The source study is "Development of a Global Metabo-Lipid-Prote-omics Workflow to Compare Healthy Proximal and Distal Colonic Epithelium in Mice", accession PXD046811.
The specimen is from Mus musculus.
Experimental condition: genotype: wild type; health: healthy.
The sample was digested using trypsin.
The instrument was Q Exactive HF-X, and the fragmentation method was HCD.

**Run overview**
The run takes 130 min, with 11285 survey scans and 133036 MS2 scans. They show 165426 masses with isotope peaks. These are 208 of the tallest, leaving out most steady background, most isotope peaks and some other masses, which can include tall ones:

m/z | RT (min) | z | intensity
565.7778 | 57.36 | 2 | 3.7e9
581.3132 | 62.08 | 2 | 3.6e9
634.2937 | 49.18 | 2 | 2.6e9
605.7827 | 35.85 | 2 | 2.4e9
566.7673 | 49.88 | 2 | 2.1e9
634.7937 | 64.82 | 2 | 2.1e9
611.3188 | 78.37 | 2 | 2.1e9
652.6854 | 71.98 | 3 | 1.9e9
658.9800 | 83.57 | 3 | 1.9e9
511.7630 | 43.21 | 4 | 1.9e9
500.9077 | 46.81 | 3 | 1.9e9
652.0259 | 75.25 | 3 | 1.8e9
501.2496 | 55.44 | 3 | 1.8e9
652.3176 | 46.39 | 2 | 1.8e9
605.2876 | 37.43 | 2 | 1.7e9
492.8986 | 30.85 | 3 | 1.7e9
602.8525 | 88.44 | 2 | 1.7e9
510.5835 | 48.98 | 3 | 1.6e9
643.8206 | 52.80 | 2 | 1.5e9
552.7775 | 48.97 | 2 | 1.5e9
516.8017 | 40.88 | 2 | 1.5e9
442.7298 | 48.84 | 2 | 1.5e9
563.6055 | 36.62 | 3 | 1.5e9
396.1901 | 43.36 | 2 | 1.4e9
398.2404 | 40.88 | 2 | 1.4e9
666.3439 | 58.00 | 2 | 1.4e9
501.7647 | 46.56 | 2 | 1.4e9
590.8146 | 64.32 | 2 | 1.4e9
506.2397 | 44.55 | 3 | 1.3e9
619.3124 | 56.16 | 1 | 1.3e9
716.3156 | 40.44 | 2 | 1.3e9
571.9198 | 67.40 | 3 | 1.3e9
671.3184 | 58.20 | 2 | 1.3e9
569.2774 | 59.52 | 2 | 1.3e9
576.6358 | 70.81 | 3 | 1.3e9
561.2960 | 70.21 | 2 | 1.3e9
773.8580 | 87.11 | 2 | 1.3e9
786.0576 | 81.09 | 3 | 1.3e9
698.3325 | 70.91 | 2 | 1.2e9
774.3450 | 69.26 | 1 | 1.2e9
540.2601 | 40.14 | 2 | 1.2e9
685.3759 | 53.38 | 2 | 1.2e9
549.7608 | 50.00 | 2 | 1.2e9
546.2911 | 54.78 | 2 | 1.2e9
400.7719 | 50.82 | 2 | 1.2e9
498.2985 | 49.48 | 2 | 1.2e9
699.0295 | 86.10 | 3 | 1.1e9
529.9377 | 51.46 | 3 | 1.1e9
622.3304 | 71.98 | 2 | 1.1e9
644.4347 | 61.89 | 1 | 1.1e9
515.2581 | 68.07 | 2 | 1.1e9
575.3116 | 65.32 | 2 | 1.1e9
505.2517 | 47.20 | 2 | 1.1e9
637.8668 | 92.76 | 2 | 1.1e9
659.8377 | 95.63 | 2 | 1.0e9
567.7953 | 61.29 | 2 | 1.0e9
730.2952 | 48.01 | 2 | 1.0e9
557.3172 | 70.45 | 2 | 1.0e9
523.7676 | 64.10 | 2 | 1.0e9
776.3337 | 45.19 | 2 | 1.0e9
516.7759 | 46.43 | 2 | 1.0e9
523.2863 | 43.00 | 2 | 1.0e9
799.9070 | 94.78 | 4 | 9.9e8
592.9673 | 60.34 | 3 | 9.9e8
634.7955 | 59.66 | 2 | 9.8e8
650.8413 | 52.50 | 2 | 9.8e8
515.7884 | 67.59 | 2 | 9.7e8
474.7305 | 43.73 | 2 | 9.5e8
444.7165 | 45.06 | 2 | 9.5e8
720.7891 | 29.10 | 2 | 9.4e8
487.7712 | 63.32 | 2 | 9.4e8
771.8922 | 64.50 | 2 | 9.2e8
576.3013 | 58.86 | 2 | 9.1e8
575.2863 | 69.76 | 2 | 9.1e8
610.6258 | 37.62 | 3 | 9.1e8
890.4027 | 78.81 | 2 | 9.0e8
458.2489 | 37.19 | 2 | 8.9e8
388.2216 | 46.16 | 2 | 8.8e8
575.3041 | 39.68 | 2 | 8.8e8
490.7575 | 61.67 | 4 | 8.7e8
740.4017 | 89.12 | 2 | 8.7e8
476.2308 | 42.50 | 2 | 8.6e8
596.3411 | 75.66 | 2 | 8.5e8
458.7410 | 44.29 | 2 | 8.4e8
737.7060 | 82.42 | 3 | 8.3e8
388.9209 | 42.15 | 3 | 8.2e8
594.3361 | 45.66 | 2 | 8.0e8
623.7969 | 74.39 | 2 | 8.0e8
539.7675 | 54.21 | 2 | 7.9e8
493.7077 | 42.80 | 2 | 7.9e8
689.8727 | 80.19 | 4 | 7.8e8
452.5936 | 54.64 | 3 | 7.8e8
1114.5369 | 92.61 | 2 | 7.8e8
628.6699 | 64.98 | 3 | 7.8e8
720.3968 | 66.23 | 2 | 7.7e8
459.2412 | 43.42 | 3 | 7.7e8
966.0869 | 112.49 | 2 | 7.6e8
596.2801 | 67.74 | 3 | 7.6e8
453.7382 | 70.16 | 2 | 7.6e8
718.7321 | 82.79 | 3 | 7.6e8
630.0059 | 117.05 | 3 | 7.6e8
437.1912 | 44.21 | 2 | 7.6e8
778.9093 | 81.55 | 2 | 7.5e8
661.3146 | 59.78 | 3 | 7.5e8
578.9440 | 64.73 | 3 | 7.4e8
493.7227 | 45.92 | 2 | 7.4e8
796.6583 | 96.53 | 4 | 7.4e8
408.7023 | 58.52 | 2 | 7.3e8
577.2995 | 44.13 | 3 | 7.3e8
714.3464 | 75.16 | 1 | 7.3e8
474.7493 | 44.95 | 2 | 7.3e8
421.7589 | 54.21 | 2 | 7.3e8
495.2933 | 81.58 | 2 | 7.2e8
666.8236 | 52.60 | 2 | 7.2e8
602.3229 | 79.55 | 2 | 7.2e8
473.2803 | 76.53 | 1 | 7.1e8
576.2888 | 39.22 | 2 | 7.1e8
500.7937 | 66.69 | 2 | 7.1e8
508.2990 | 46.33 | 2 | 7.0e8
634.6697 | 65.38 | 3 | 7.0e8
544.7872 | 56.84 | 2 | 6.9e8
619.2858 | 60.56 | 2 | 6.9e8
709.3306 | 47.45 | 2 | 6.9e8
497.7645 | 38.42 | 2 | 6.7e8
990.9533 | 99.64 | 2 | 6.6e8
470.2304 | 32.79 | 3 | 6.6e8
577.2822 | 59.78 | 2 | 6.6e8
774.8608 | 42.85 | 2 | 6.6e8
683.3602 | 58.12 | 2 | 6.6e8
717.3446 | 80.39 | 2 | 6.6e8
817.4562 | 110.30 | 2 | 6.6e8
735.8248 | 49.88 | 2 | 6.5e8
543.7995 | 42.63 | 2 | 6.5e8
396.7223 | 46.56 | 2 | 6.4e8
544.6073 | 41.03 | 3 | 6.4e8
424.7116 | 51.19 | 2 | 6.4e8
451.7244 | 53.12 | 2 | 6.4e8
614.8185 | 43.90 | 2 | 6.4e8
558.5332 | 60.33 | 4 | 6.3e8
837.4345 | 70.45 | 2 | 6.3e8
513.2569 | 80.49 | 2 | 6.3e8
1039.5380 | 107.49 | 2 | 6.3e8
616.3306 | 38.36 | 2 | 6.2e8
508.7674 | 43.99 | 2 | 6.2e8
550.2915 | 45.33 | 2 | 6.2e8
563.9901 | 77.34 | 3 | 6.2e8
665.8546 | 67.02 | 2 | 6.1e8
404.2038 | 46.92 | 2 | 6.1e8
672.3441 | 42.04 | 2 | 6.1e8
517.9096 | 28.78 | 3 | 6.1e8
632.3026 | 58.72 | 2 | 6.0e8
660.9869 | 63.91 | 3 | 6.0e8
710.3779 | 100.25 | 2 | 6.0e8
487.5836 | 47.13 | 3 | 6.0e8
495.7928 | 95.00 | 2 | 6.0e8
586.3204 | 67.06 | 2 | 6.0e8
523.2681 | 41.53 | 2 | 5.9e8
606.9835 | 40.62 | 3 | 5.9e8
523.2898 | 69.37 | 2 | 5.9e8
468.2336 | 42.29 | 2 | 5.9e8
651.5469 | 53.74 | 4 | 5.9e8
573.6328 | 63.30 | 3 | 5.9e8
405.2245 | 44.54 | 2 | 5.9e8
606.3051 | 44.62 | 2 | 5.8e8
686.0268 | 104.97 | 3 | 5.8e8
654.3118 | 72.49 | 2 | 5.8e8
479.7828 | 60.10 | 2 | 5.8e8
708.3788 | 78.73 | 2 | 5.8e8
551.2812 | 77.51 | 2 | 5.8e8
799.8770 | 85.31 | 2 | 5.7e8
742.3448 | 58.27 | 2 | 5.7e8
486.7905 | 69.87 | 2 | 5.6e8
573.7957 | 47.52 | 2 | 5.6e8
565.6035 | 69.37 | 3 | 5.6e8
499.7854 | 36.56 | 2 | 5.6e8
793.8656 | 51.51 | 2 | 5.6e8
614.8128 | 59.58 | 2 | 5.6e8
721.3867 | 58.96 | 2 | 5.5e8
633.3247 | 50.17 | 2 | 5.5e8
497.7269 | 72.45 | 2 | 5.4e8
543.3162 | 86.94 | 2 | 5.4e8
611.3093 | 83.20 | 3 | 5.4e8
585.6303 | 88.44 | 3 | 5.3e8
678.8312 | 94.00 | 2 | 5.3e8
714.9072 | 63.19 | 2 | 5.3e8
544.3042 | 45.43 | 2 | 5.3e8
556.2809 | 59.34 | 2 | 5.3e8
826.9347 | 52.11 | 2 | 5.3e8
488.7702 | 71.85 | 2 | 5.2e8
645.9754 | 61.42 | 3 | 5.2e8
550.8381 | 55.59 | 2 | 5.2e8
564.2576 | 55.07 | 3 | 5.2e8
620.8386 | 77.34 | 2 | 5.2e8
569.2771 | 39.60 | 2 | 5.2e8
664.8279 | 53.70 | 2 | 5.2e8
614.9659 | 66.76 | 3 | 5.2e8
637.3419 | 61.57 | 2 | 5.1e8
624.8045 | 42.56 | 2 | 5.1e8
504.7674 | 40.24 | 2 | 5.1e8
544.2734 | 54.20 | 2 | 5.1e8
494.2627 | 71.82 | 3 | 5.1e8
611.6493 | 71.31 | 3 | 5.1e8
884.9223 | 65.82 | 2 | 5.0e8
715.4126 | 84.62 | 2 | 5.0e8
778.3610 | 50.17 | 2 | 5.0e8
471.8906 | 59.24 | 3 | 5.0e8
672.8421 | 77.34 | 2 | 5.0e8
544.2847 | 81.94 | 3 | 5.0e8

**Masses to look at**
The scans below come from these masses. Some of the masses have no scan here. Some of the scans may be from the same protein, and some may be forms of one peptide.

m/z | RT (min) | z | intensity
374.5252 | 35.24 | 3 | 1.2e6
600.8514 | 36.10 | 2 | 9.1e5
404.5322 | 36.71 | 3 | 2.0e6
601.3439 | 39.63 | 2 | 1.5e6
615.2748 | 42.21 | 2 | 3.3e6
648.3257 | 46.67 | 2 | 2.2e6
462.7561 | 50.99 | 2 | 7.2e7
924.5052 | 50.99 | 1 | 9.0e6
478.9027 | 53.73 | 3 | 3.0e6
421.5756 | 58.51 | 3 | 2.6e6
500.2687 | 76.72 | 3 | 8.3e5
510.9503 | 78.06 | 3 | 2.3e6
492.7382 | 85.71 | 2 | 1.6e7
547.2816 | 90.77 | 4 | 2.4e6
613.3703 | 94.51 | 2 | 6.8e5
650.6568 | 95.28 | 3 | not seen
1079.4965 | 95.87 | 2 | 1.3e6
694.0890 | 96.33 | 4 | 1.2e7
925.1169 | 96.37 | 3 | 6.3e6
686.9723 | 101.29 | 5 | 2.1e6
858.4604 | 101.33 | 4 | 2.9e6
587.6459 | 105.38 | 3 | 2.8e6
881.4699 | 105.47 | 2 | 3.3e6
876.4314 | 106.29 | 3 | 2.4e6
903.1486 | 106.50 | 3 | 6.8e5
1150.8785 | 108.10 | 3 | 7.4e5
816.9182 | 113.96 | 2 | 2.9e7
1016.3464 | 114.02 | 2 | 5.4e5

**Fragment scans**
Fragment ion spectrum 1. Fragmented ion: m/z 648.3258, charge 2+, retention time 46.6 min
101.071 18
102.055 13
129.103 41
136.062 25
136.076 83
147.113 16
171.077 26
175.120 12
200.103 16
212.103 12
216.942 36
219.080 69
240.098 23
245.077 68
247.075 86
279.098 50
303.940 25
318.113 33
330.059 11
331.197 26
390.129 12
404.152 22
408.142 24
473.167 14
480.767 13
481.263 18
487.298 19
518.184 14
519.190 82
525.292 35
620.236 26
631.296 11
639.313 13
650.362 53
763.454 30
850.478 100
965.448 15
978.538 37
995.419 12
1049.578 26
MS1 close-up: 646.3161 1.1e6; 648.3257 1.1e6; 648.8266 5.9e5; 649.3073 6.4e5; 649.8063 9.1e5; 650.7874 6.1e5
Peak assignments: y(1) (147.113) | y(3) (331.197) | y(4) (487.298) | y(5) (650.362) | y(6) (763.454) | y(7) (850.478) | y(8) (978.538) | y(9) (1049.578) | y(9)++ (525.292) | b(2) (247.075) | b(3) (318.113) | b(8) (965.448) | y(1)-H2O (129.103) | y(8)-H2O++ (480.767) | y(8)-NH3++ (481.263) | a(2) (219.080) | p-H2O++ (639.313) | internal AQ (200.103) | imm Q (101.071) | imm Y (136.076)
ID: DMAQSIYRPSK [very high]

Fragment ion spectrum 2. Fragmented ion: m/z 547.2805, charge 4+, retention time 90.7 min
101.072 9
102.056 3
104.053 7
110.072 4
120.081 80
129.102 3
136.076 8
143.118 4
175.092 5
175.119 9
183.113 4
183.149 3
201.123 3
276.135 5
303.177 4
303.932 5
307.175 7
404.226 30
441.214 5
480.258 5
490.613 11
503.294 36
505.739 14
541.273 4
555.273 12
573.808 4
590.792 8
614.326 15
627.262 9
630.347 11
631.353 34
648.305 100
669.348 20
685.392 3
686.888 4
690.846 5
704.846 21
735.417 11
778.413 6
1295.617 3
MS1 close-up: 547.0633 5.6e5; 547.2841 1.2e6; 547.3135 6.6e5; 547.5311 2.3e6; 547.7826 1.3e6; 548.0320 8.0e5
Peak assignments: y(1) (175.119) | y(2) (303.177) | y(3) (404.226) | y(4) (503.294) | y(5) (631.353) | b(5) (669.348) | b(7)++ (441.214) | b(8)++ (505.739) | b(9)++ (555.273) | b(10)++ (590.792) | b(11)++ (648.305) | b(12)++ (704.846) | y(5)-NH3 (614.326) | y(5)-H2O++ (307.175) | internal VT-H2O (183.113) | internal VT (201.123) | internal FQ (276.135) | internal PDEVAD (627.262) | imm Q (101.072) | imm E (102.056) | imm H (110.072) | imm F (120.081)
ID: FRDLHPDEVADLFQVTQR [very high]

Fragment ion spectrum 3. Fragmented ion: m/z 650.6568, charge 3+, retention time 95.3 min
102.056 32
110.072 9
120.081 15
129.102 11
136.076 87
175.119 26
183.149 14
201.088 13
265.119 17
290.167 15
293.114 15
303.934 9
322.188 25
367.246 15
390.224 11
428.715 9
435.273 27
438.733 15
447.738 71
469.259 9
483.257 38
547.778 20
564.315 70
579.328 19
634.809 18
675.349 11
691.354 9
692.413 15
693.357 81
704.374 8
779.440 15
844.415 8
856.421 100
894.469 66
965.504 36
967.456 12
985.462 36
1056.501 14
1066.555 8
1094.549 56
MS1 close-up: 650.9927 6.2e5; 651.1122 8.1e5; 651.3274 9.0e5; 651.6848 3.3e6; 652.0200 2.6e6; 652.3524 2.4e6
Peak assignments: y(1) (175.119) | y(2) (322.188) | y(3) (435.273) | y(4) (564.315) | y(5) (693.357) | y(6) (856.421) | y(6)++ (428.715) | y(7) (985.462) | y(8) (1056.501) | b(3) (367.246) | b(5) (579.328) | b(5)++ (290.167) | b(6) (692.413) | b(7) (779.440) | b(7)++ (390.224) | b(8) (894.469) | b(8)++ (447.738) | b(9) (965.504) | b(9)++ (483.257) | b(10) (1094.549) | b(10)++ (547.778) | y(5)-H2O (675.349) | y(7)-H2O (967.456) | b(8)-H2O++ (438.733) | a(2) (183.149) | a(10) (1066.555) | internal AE (201.088) | internal EY-CO (265.119) | internal EY (293.114) | imm E (102.056) | imm F (120.081) | imm Y (136.076)
ID: PIRPDLSDAEYEELFR [very high]

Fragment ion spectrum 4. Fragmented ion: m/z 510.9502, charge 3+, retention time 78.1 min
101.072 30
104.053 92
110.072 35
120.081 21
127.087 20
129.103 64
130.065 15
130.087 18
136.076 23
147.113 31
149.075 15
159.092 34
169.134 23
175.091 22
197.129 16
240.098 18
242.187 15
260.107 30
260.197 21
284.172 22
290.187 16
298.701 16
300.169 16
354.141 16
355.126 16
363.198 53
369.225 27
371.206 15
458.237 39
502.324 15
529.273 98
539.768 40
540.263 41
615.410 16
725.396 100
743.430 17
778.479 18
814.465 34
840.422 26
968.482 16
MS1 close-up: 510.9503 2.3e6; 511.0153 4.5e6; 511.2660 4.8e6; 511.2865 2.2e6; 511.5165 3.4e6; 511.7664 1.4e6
Peak assignments: y(1) (147.113) | y(2) (260.197) | y(4) (502.324) | y(5) (615.410) | y(6) (778.479) | y(9)+++ (369.225) | y(1)-H2O (129.103) | y(1)-NH3 (130.087) | imm H (110.072) | imm Y (136.076)
ID: HC(+57.02)KVEVYLLELK [high]
Probable second peptide in the scan: LKLWMAAMQQDPVASSHK/4 at m/z 511.02, with b(2) (242.187) | y(2) (284.172) | y(3) (371.206) | y(4) (458.237) | y(5) (529.273) | y(7) (725.396) | b(6) (743.430) | b(7) (814.465) | y(8) (840.422) | y(9) (968.482)

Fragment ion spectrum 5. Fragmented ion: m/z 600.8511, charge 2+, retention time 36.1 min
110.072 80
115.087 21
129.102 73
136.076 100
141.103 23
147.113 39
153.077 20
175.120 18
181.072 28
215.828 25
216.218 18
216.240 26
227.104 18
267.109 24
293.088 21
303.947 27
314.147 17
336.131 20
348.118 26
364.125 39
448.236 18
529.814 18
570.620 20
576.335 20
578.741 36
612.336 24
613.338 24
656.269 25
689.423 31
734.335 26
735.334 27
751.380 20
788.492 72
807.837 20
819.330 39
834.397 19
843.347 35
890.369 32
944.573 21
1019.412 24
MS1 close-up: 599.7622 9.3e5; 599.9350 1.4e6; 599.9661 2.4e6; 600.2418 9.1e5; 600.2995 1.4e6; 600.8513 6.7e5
Peak assignments: y(1) (147.113) | y(5) (576.335) | y(6) (689.423) | y(7) (788.492) | y(9) (944.573) | y(10)++ (529.814) | b(4) (314.147) | y(1)-H2O (129.102) | a(2) (115.087)
ID: AANGVVLATEKK [very high]

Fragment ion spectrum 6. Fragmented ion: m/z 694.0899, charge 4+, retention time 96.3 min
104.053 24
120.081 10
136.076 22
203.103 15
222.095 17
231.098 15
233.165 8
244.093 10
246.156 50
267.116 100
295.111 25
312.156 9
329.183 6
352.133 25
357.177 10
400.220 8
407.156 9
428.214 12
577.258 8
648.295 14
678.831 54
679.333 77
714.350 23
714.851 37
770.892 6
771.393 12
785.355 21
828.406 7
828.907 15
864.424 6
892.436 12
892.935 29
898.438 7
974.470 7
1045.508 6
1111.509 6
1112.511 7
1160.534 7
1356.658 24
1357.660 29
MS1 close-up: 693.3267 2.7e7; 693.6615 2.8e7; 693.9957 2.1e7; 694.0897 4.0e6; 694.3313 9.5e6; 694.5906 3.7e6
Peak assignments: b(2) (231.098) | y(5)-NH3 (679.333) | a(2) (203.103) | imm M (104.053) | imm F (120.081) | imm Y (136.076)
ID: TEFISSMEGFKYPVYAVQWHPEK [low]

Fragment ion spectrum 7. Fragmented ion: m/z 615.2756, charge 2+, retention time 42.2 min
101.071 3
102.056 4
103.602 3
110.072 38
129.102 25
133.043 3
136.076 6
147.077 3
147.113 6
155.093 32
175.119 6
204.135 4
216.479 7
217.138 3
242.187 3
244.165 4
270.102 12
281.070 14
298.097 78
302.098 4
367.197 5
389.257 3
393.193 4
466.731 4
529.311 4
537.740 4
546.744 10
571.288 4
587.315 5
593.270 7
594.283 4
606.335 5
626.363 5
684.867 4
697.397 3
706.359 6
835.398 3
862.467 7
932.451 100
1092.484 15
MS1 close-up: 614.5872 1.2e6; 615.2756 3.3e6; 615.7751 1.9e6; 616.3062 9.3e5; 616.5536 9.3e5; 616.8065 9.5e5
Peak assignments: y(1) (175.119) | y(3) (393.193) | y(5) (593.270) | y(6) (706.359) | y(7) (835.398) | y(8) (932.451) | y(8)++ (466.731) | y(9) (1092.484) | y(9)++ (546.744) | b(2) (298.097) | y(9)-H2O++ (537.740) | a(2) (270.102) | imm E (102.056) | imm H (110.072) | imm C(cam) (133.043)
ID: HC(+57.02)PELAEMSR [very high]

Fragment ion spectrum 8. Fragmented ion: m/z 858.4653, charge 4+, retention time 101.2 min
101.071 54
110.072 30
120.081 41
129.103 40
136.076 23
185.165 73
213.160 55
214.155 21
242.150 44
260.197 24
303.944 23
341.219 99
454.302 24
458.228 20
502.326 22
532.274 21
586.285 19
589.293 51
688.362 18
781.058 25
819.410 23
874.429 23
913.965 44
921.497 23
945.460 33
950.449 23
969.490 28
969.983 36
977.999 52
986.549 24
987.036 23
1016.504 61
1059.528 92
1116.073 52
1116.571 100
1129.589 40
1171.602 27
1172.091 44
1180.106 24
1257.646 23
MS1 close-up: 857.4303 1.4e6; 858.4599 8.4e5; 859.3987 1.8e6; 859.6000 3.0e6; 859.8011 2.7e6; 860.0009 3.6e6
Peak assignments: y(2) (260.197) | y(4) (502.326) | b(2) (213.160) | b(19)++ (986.549) | b(18)-NH3++ (921.497) | b(23)-H2O++ (1171.602) | b(23)-NH3++ (1172.091) | a(2) (185.165) | internal GLA (242.150) | imm H (110.072) | imm F (120.081)
ID: IVVHMAHALKPGEFGLASIC(+57.02)NGGGGASALLIEKL [low]

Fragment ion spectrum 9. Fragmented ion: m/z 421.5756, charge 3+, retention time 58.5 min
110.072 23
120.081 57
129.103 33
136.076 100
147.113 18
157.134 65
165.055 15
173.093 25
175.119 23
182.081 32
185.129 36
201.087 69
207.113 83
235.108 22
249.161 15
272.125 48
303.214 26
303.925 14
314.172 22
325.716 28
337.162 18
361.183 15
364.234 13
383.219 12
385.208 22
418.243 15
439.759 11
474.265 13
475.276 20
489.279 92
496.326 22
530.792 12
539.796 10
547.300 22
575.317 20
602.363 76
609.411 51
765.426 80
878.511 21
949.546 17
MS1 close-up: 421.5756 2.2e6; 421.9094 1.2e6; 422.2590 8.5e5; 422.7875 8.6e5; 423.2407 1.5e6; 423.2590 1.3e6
Peak assignments: y(1) (147.113) | y(2) (303.214) | y(3) (418.243) | y(4) (489.279) | y(5) (602.363) | y(6) (765.426) | y(6)++ (383.219) | y(7) (878.511) | y(7)++ (439.759) | y(8) (949.546) | y(8)++ (475.276) | y(9)++ (539.796) | y(10)++ (575.317) | b(2) (185.129) | b(3) (314.172) | b(4) (385.208) | y(1)-H2O (129.103) | y(9)-H2O++ (530.792) | a(2) (157.134) | internal AE-CO (173.093) | internal AE (201.087) | internal AEA (272.125) | imm Y (136.076)
ID: LAEALYIADRK [very high]

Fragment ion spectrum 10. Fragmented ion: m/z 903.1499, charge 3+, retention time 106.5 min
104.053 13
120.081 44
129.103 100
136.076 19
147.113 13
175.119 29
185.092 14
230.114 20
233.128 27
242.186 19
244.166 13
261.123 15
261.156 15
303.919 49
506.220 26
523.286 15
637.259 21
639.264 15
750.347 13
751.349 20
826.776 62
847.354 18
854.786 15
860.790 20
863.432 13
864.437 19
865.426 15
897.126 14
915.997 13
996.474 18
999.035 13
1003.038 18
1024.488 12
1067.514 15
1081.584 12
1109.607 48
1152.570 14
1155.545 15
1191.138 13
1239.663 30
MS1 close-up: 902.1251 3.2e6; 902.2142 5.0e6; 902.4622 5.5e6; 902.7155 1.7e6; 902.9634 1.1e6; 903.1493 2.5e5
Peak assignments: y(1) (147.113) | y(2) (261.156) | y(4) (523.286) | y(9) (1024.488) | y(10) (1152.570) | y(17)++ (1003.038) | y(20)++ (1109.607) | y(21)++ (1191.138) | y(22)++ (1239.663) | y(22)+++ (826.776) | b(3) (230.114) | y(1)-H2O (129.103) | p-H2O+++ (897.126) | imm Y (136.076)
ID: GATPYGGVK(+42.01)LEDLIVKDGLTDVYNK [very low]

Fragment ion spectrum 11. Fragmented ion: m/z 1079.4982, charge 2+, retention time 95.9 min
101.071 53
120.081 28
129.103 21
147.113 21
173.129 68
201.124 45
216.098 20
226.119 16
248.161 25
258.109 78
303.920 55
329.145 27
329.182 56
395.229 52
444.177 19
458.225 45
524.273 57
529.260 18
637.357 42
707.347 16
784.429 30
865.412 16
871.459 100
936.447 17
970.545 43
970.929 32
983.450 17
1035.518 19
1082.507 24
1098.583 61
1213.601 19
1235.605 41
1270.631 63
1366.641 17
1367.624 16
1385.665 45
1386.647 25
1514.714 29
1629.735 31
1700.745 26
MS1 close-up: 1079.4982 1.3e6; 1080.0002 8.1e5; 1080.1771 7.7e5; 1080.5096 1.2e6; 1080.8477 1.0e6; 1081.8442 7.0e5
Peak assignments: y(1) (147.113) | y(2) (248.161) | y(3) (395.229) | y(4) (524.273) | y(5) (637.357) | y(6) (784.429) | y(7) (871.459) | y(10) (1098.583) | y(11) (1213.601) | y(12) (1270.631) | y(13) (1385.665) | y(14) (1514.714) | y(15) (1629.735) | b(2) (201.124) | b(3) (329.182) | b(4) (458.225) | b(5) (529.260) | y(1)-H2O (129.103) | y(18)-NH3++ (970.929) | a(2) (173.129) | internal QE (258.109) | internal QEA (329.145) | internal QEAD (444.177) | imm Q (101.071) | imm F (120.081)
ID: TVQEADEDGDGAVSFLEFTK [very high]

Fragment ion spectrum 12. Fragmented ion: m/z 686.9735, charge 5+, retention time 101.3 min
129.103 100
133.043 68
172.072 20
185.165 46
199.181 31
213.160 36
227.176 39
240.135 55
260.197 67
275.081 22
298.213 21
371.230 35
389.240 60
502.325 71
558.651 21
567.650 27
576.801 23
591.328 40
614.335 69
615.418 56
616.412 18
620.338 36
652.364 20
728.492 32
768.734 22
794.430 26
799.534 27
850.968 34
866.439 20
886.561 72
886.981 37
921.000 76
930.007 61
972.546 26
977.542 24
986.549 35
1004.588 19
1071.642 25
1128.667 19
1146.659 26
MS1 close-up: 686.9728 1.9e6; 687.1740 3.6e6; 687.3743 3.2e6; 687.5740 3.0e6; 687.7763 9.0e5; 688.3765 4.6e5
Peak assignments: y(2) (260.197) | y(3) (389.240) | y(4) (502.325) | y(6) (728.492) | y(7) (799.534) | y(8) (886.561) | y(11) (1071.642) | y(12) (1128.667) | b(2) (213.160) | b(9) (972.546) | b(15)++ (794.430) | b(16)++ (850.968) | b(16)+++ (567.650) | b(17)+++ (591.328) | b(18)++ (930.007) | b(18)+++ (620.338) | b(19)++ (986.549) | y(3)-H2O (371.230) | b(18)-H2O++ (921.000) | b(19)-H2O++ (977.542) | a(2) (185.165) | internal NG (172.072) | internal LL-CO (199.181) | internal LL (227.176) | internal C(+57.02)N (275.081) | internal ALL (298.213) | imm C(cam) (133.043)
ID: IVVHMAHALKPGEFGLASIC(+57.02)NGGGGASALLIEKL [high]

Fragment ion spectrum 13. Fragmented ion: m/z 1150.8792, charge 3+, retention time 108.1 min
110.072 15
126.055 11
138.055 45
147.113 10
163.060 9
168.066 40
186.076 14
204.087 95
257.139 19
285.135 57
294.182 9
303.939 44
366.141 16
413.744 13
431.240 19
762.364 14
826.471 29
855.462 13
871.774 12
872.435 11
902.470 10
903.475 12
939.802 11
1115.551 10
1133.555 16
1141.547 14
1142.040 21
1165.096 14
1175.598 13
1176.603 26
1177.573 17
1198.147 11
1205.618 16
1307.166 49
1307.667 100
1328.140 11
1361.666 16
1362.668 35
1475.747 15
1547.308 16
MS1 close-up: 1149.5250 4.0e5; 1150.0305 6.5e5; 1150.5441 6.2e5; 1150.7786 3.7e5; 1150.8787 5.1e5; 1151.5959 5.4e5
Peak assignments: nothing assigned
ID: unassigned

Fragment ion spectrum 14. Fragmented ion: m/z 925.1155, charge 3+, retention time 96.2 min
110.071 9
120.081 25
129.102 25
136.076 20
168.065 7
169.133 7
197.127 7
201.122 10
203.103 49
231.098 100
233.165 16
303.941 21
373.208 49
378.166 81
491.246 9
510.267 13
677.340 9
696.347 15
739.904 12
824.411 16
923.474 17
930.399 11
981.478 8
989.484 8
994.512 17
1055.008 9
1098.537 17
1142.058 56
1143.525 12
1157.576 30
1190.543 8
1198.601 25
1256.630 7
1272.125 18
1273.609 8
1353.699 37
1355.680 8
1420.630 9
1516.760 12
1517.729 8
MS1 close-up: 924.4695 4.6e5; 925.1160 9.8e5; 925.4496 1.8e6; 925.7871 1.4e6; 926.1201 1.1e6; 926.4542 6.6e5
Peak assignments: y(3) (373.208) | y(4) (510.267) | y(5) (696.347) | y(6) (824.411) | y(7) (923.474) | y(8) (994.512) | y(9) (1157.576) | y(10) (1256.630) | y(11) (1353.699) | y(12) (1516.760) | y(16)++ (989.484) | y(17)++ (1055.008) | y(18)++ (1098.537) | y(19)++ (1142.058) | y(20)++ (1198.601) | y(21)++ (1272.125) | b(2) (231.098) | b(3) (378.166) | b(4) (491.246) | b(12) (1420.630) | y(1)-H2O (129.102) | a(2) (203.103) | internal PV-CO (169.133) | internal PV (197.127) | internal IS (201.122) | imm H (110.071) | imm F (120.081) | imm Y (136.076)
ID: TEFISSMEGFKYPVYAVQWHPEK [very high]

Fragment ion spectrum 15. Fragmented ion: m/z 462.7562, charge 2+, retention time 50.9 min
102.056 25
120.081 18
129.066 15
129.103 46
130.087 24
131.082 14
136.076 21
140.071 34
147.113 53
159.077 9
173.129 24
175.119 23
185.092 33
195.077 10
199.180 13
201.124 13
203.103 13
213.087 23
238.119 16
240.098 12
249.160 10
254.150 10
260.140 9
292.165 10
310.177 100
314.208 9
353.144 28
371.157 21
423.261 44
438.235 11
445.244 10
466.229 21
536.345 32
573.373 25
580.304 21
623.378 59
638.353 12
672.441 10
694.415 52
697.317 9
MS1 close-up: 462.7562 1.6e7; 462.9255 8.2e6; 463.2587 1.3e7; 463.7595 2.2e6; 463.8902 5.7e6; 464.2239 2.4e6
Peak assignments: y(1) (147.113) | y(2) (310.177) | y(3) (423.261) | y(4) (536.345) | y(5) (623.378) | y(6) (694.415) | y(1)-H2O (129.103) | y(1)-NH3 (130.087) | y(2)-H2O (292.165) | b(2)-H2O (213.087) | b(4)-H2O (371.157) | a(1) (102.056) | a(2) (203.103) | internal AS-CO (131.082) | internal AS (159.077) | internal SL-CO (173.129) | internal SL (201.124) | internal SLI (314.208) | imm Y (136.076)
ID: ETASLIYK [very high]

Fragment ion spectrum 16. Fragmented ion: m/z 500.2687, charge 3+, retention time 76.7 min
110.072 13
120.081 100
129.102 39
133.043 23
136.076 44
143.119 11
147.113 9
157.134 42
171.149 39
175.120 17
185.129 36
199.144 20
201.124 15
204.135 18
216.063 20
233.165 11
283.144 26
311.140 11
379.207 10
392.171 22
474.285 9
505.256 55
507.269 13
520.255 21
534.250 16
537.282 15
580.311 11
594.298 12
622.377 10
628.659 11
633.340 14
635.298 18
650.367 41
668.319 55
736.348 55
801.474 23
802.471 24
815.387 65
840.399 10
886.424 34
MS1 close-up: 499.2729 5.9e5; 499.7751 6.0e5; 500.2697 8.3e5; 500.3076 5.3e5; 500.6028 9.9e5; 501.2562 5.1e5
Peak assignments: y(1) (147.113) | y(2) (204.135) | y(5) (534.250) | y(6) (635.298) | y(7) (736.348) | b(4) (537.282) | b(5) (650.367) | y(1)-H2O (129.102) | b(4)-NH3 (520.255) | b(5)-NH3 (633.340) | imm F (120.081)
ID: KFFNILTTNTDGK [very high]
Probable second peptide in the scan: LAFYLC(+57.02)GR/2 at m/z 500.26, with y(1) (175.120) | b(2) (185.129) | y(3) (392.171) | y(4) (505.256) | y(5) (668.319) | y(6) (815.387) | y(7) (886.424)

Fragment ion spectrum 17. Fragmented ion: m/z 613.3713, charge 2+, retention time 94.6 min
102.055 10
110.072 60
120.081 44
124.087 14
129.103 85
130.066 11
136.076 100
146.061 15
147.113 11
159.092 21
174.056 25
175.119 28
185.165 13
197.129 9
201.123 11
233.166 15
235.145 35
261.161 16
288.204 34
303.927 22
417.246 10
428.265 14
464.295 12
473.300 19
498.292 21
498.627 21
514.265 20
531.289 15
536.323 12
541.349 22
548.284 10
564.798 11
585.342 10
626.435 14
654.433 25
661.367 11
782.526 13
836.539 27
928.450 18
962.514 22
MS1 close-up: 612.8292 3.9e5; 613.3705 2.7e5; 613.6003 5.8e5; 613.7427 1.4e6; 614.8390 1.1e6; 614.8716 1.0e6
Peak assignments: y(1) (175.119) | y(4) (428.265) | y(5) (541.349) | y(8) (836.539) | b(2) (261.161) | a(2) (233.166) | imm E (102.055) | imm F (120.081)
ID: LFEPVVIPVGR [very high]

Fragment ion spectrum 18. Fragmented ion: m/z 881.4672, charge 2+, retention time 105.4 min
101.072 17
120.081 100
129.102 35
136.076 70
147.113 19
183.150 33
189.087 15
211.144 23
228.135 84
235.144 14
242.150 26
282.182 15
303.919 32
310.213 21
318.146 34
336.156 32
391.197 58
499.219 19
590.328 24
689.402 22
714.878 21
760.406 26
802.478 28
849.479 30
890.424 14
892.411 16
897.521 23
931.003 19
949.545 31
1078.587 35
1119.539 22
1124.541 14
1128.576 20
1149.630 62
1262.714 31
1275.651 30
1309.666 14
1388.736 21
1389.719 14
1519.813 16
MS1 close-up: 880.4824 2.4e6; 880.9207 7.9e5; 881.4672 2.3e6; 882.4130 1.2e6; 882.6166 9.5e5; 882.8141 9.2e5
Peak assignments: y(1) (147.113) | y(5) (590.328) | y(6) (689.402) | y(7) (802.478) | y(8) (949.545) | y(9) (1078.587) | y(10) (1149.630) | y(11) (1262.714) | b(2) (189.087) | b(3) (336.156) | b(4) (499.219) | y(1)-H2O (129.102) | b(3)-H2O (318.146) | imm F (120.081) | imm Y (136.076)
ID: TSFYLAEFLVSEARK as its M+1 isotope [very high]

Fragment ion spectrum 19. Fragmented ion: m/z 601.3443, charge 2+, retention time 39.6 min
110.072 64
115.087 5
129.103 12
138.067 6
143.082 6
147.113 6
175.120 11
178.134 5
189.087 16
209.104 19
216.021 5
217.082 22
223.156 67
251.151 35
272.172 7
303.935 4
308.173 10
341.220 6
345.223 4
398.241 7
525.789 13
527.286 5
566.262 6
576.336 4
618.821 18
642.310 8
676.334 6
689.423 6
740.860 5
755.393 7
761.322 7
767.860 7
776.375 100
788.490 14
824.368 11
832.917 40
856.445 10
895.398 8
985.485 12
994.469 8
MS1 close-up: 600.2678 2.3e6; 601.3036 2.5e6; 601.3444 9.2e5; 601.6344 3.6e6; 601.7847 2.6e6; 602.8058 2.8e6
Relative to scan 5, this peptide measures about 0.99 Da heavier. Recurring here: scan 5's y(1), y(5), y(6) and y(7).
Peak assignments: y(1) (147.113) | y(5) (576.336) | y(6) (689.423) | y(7) (788.490) | b(2) (143.082) | y(1)-H2O (129.103) | a(2) (115.087)
ID: AAN(+0.98)GVVLATEKK [moderate]

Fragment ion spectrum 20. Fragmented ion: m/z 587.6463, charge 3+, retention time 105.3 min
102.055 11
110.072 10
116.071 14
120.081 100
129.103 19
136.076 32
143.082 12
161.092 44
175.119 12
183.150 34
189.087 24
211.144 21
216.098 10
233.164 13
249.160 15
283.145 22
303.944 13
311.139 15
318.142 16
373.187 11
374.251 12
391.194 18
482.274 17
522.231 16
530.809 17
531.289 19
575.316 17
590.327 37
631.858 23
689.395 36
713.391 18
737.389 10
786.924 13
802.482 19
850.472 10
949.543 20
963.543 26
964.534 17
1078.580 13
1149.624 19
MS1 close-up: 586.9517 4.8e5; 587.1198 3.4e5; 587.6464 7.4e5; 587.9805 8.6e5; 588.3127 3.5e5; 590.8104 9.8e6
Peak assignments: y(3) (374.251) | y(5) (590.327) | y(6) (689.395) | y(7) (802.482) | y(8) (949.543) | y(9) (1078.580) | y(10) (1149.624) | y(10)++ (575.316) | y(11)++ (631.858) | y(12)++ (713.391) | y(13)++ (786.924) | b(2) (189.087) | y(1)-H2O (129.103) | y(9)-NH3++ (531.289) | b(3)-H2O (318.142) | a(2) (161.092) | internal FY-CO (283.145) | internal FY (311.139) | imm E (102.055) | imm F (120.081) | imm Y (136.076)
ID: TSFYLAEFLVSEARK [very high]

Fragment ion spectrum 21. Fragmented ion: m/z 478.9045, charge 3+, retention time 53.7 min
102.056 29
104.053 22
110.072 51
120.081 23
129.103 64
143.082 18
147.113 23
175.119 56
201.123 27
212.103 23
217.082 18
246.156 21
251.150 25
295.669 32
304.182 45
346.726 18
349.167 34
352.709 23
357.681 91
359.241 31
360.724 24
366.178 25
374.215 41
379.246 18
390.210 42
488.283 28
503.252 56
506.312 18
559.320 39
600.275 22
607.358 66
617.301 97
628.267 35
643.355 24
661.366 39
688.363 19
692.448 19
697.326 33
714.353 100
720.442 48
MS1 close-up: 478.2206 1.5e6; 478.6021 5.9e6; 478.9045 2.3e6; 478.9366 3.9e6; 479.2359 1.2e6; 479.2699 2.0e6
Peak assignments: y(1) (175.119) | y(3) (359.241) | y(4) (488.283) | y(5) (559.320) | y(6) (688.363) | b(2) (217.082) | imm E (102.056) | imm M (104.053)
ID: SEKEMAAEAEALR [high]
Probable second peptide in the scan: KIHIDLPNEQAR/3 at m/z 478.60, with y(2) (246.156) | y(3) (374.215) | b(3) (379.246) | b(5) (607.358) | y(5) (617.301) | y(6) (714.353) | b(6) (720.442)

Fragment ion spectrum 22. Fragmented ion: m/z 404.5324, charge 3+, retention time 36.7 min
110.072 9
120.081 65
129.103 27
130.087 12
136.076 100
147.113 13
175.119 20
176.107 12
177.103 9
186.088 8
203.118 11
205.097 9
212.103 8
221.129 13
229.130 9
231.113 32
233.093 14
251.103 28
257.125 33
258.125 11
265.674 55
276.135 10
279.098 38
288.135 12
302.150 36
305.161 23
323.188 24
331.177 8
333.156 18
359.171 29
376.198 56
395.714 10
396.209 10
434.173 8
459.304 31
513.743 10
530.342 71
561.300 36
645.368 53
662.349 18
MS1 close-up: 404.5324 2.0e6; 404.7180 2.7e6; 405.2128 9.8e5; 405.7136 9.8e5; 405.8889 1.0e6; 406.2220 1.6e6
Peak assignments: y(1) (147.113) | b(7)++ (434.173) | y(1)-H2O (129.103) | y(1)-NH3 (130.087) | imm H (110.072) | imm F (120.081)
ID: NSHHFEN(+0.98)VVK [very low]; N(+0.98)SHHFENVVK [very low]; NSREGC(+57.02)VYVK [very low]

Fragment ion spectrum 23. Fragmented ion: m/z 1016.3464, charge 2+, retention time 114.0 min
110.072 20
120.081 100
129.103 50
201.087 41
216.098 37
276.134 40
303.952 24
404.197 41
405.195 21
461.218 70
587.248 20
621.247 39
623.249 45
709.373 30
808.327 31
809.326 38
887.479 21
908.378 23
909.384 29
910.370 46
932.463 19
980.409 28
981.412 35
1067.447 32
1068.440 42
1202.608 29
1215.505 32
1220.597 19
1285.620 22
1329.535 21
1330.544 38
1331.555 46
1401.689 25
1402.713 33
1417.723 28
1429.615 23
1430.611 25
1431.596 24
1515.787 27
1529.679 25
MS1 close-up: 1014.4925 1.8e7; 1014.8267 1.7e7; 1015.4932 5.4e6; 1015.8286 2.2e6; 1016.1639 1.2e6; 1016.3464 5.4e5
Peak assignments: nothing assigned
ID: no peptide assigned

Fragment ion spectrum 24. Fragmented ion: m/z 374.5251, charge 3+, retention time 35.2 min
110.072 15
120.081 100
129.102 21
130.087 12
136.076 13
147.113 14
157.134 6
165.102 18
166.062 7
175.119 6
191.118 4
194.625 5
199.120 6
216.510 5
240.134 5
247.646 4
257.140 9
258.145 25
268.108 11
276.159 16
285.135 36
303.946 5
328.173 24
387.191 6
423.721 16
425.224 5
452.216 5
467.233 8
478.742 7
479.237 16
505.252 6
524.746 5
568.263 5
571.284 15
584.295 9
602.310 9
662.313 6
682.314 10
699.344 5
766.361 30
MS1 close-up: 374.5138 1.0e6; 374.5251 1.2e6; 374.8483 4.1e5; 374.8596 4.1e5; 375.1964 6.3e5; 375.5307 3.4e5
Peak assignments: y(1) (147.113) | y(2) (276.159) | y(5) (662.313) | y(7)++ (423.721) | y(1)-H2O (129.102) | y(1)-NH3 (130.087) | y(2)-H2O (258.145) | y(8)-H2O++ (478.742) | y(8)-NH3++ (479.237) | imm F (120.081)
ID: FQALDRDEK [very high]

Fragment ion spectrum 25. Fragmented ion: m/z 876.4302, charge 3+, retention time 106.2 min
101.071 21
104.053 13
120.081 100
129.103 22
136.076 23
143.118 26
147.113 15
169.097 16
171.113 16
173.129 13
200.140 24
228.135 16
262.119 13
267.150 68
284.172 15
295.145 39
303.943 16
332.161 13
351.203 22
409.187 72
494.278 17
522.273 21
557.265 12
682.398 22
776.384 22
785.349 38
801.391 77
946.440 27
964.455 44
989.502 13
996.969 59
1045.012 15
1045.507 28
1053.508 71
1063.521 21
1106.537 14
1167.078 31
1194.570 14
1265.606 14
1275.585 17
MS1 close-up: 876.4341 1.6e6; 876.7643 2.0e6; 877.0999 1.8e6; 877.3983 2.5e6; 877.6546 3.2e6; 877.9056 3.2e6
Peak assignments: y(1) (147.113) | y(3) (351.203) | y(7) (785.349) | y(9) (1045.507) | y(11) (1275.585) | y(17)++ (946.440) | y(18)++ (996.969) | y(19)++ (1053.508) | y(21)++ (1167.078) | b(2) (295.145) | b(3) (409.187) | b(4) (522.273) | y(1)-H2O (129.103) | a(2) (267.150) | a(4) (494.278) | internal NI-CO (200.140) | internal NI (228.135) | internal FN (262.119) | imm M (104.053) | imm F (120.081)
ID: FFNILTTNTDGKTEFISSMEGFK [high]
Probable second peptide in the scan: AVQGMLDFDYVC(+57.02)SRDEPSVAAMVYPFTGDHK/4 at m/z 877.15, with b(2) (171.113) | y(2) (284.172) | y(5) (557.265) | y(7) (801.391) | y(8) (964.455) | y(9) (1063.521) | y(10) (1194.570) | y(11) (1265.606)

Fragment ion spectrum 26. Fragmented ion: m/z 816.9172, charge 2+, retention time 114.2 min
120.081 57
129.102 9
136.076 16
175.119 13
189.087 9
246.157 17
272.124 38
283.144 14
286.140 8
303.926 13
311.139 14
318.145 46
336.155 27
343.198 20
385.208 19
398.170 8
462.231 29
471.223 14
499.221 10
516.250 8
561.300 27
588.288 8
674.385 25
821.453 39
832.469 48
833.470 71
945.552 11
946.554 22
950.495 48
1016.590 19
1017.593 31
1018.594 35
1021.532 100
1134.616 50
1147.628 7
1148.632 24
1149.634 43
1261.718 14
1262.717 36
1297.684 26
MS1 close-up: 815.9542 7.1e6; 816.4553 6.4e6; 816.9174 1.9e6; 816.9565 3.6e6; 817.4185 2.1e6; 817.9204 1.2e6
Compared with scan 20, the neutral mass is about 128.10 Da lighter. Shared peaks include scan 20's b(2). Shifted by that mass: scan 20's y(3) to 246.157 (y(2) here), y(5) to 462.231 (y(4) here), y(6) to 561.300 (y(5) here), y(7) to 674.385 (y(6) here), y(8) to 821.453 (y(7) here).
Peak assignments: y(1) (175.119) | y(2) (246.157) | y(4) (462.231) | y(5) (561.300) | y(6) (674.385) | y(7) (821.453) | y(8) (950.495) | y(9) (1021.532) | y(10) (1134.616) | y(11) (1297.684) | b(2) (189.087) | b(3) (336.155) | b(4) (499.221) | b(3)-H2O (318.145) | a(4) (471.223) | internal FY-CO (283.144) | internal FY (311.139) | internal SFY (398.170) | imm F (120.081) | imm Y (136.076)
ID: TSFYLAEFLVSEAR [very high]

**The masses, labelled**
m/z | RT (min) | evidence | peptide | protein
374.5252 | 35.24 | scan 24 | FQALDRDEK | Chp2
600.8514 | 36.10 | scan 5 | AANGVVLATEKK | Psma2
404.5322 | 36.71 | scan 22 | NSHHFEN(+0.98)VVK (only a guess) | Ggh, if the peptide is right
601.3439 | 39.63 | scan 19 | AAN(+0.98)GVVLATEKK (uncertain) | Psma2, if the peptide is right
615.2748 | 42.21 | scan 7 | HC(+57.02)PELAEMSR | Hnf4a
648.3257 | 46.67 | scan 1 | DMAQSIYRPSK | Snw1
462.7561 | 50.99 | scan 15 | ETASLIYK | Ggh
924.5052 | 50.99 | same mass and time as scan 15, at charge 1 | ETASLIYK | Ggh
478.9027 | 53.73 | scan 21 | SEKEMAAEAEALR | Fhit
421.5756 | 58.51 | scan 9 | LAEALYIADRK | Snw1
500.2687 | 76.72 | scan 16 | KFFNILTTNTDGK | Ggh
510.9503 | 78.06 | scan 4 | HC(+57.02)KVEVYLLELK | Usp4
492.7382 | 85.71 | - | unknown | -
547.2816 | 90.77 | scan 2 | FRDLHPDEVADLFQVTQR | Fhit
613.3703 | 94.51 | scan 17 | LFEPVVIPVGR | Ncf2
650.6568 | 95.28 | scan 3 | PIRPDLSDAEYEELFR | Ggh
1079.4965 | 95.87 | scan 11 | TVQEADEDGDGAVSFLEFTK | Chp2
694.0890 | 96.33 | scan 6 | TEFISSMEGFKYPVYAVQWHPEK (uncertain) | Ggh, if the peptide is right
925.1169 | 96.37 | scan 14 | TEFISSMEGFKYPVYAVQWHPEK | Ggh
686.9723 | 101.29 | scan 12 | IVVHMAHALKPGEFGLASIC(+57.02)NGGGGASALLIEKL | Acat1
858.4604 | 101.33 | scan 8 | IVVHMAHALKPGEFGLASIC(+57.02)NGGGGASALLIEKL (uncertain) | Acat1, if the peptide is right
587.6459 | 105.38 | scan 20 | TSFYLAEFLVSEARK | Ggh
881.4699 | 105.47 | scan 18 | TSFYLAEFLVSEARK as its M+1 isotope | Ggh
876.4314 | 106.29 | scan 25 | FFNILTTNTDGKTEFISSMEGFK | Ggh
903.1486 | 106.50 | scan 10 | GATPYGGVK(+42.01)LEDLIVKDGLTDVYNK (only a guess) | Acat1, if the peptide is right
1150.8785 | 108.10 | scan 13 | unknown | -
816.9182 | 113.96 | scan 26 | TSFYLAEFLVSEAR | Ggh
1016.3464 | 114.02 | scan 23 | unknown | -

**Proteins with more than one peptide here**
- Scans 1 and 9: 2 peptides of SNW domain-containing protein 1 (Snw1, Q9CSN1). These scans cover residues 287-297 and 442-452 of its 536 residues.
- Scans 2 and 21: 2 peptides of Bis(5'-adenosyl)-triphosphatase (Fhit, O89106). These scans cover residues 47-64 and 133-145 of its 150 residues.
- Scans 3, 14, 15, 16, 18, 20, 25 and 26: 7 peptides of Gamma-glutamyl hydrolase (Ggh, Q9Z0L8). These scans cover residues 72-87, 211-246, 266-280 and 291-298 of its 317 residues. Scans 6 and 22 may belong here too.
- Scans 11 and 24: 2 peptides of Calcineurin B homologous protein 2 (Chp2, Q9D869). These scans cover residues 35-43 and 160-179 of its 196 residues.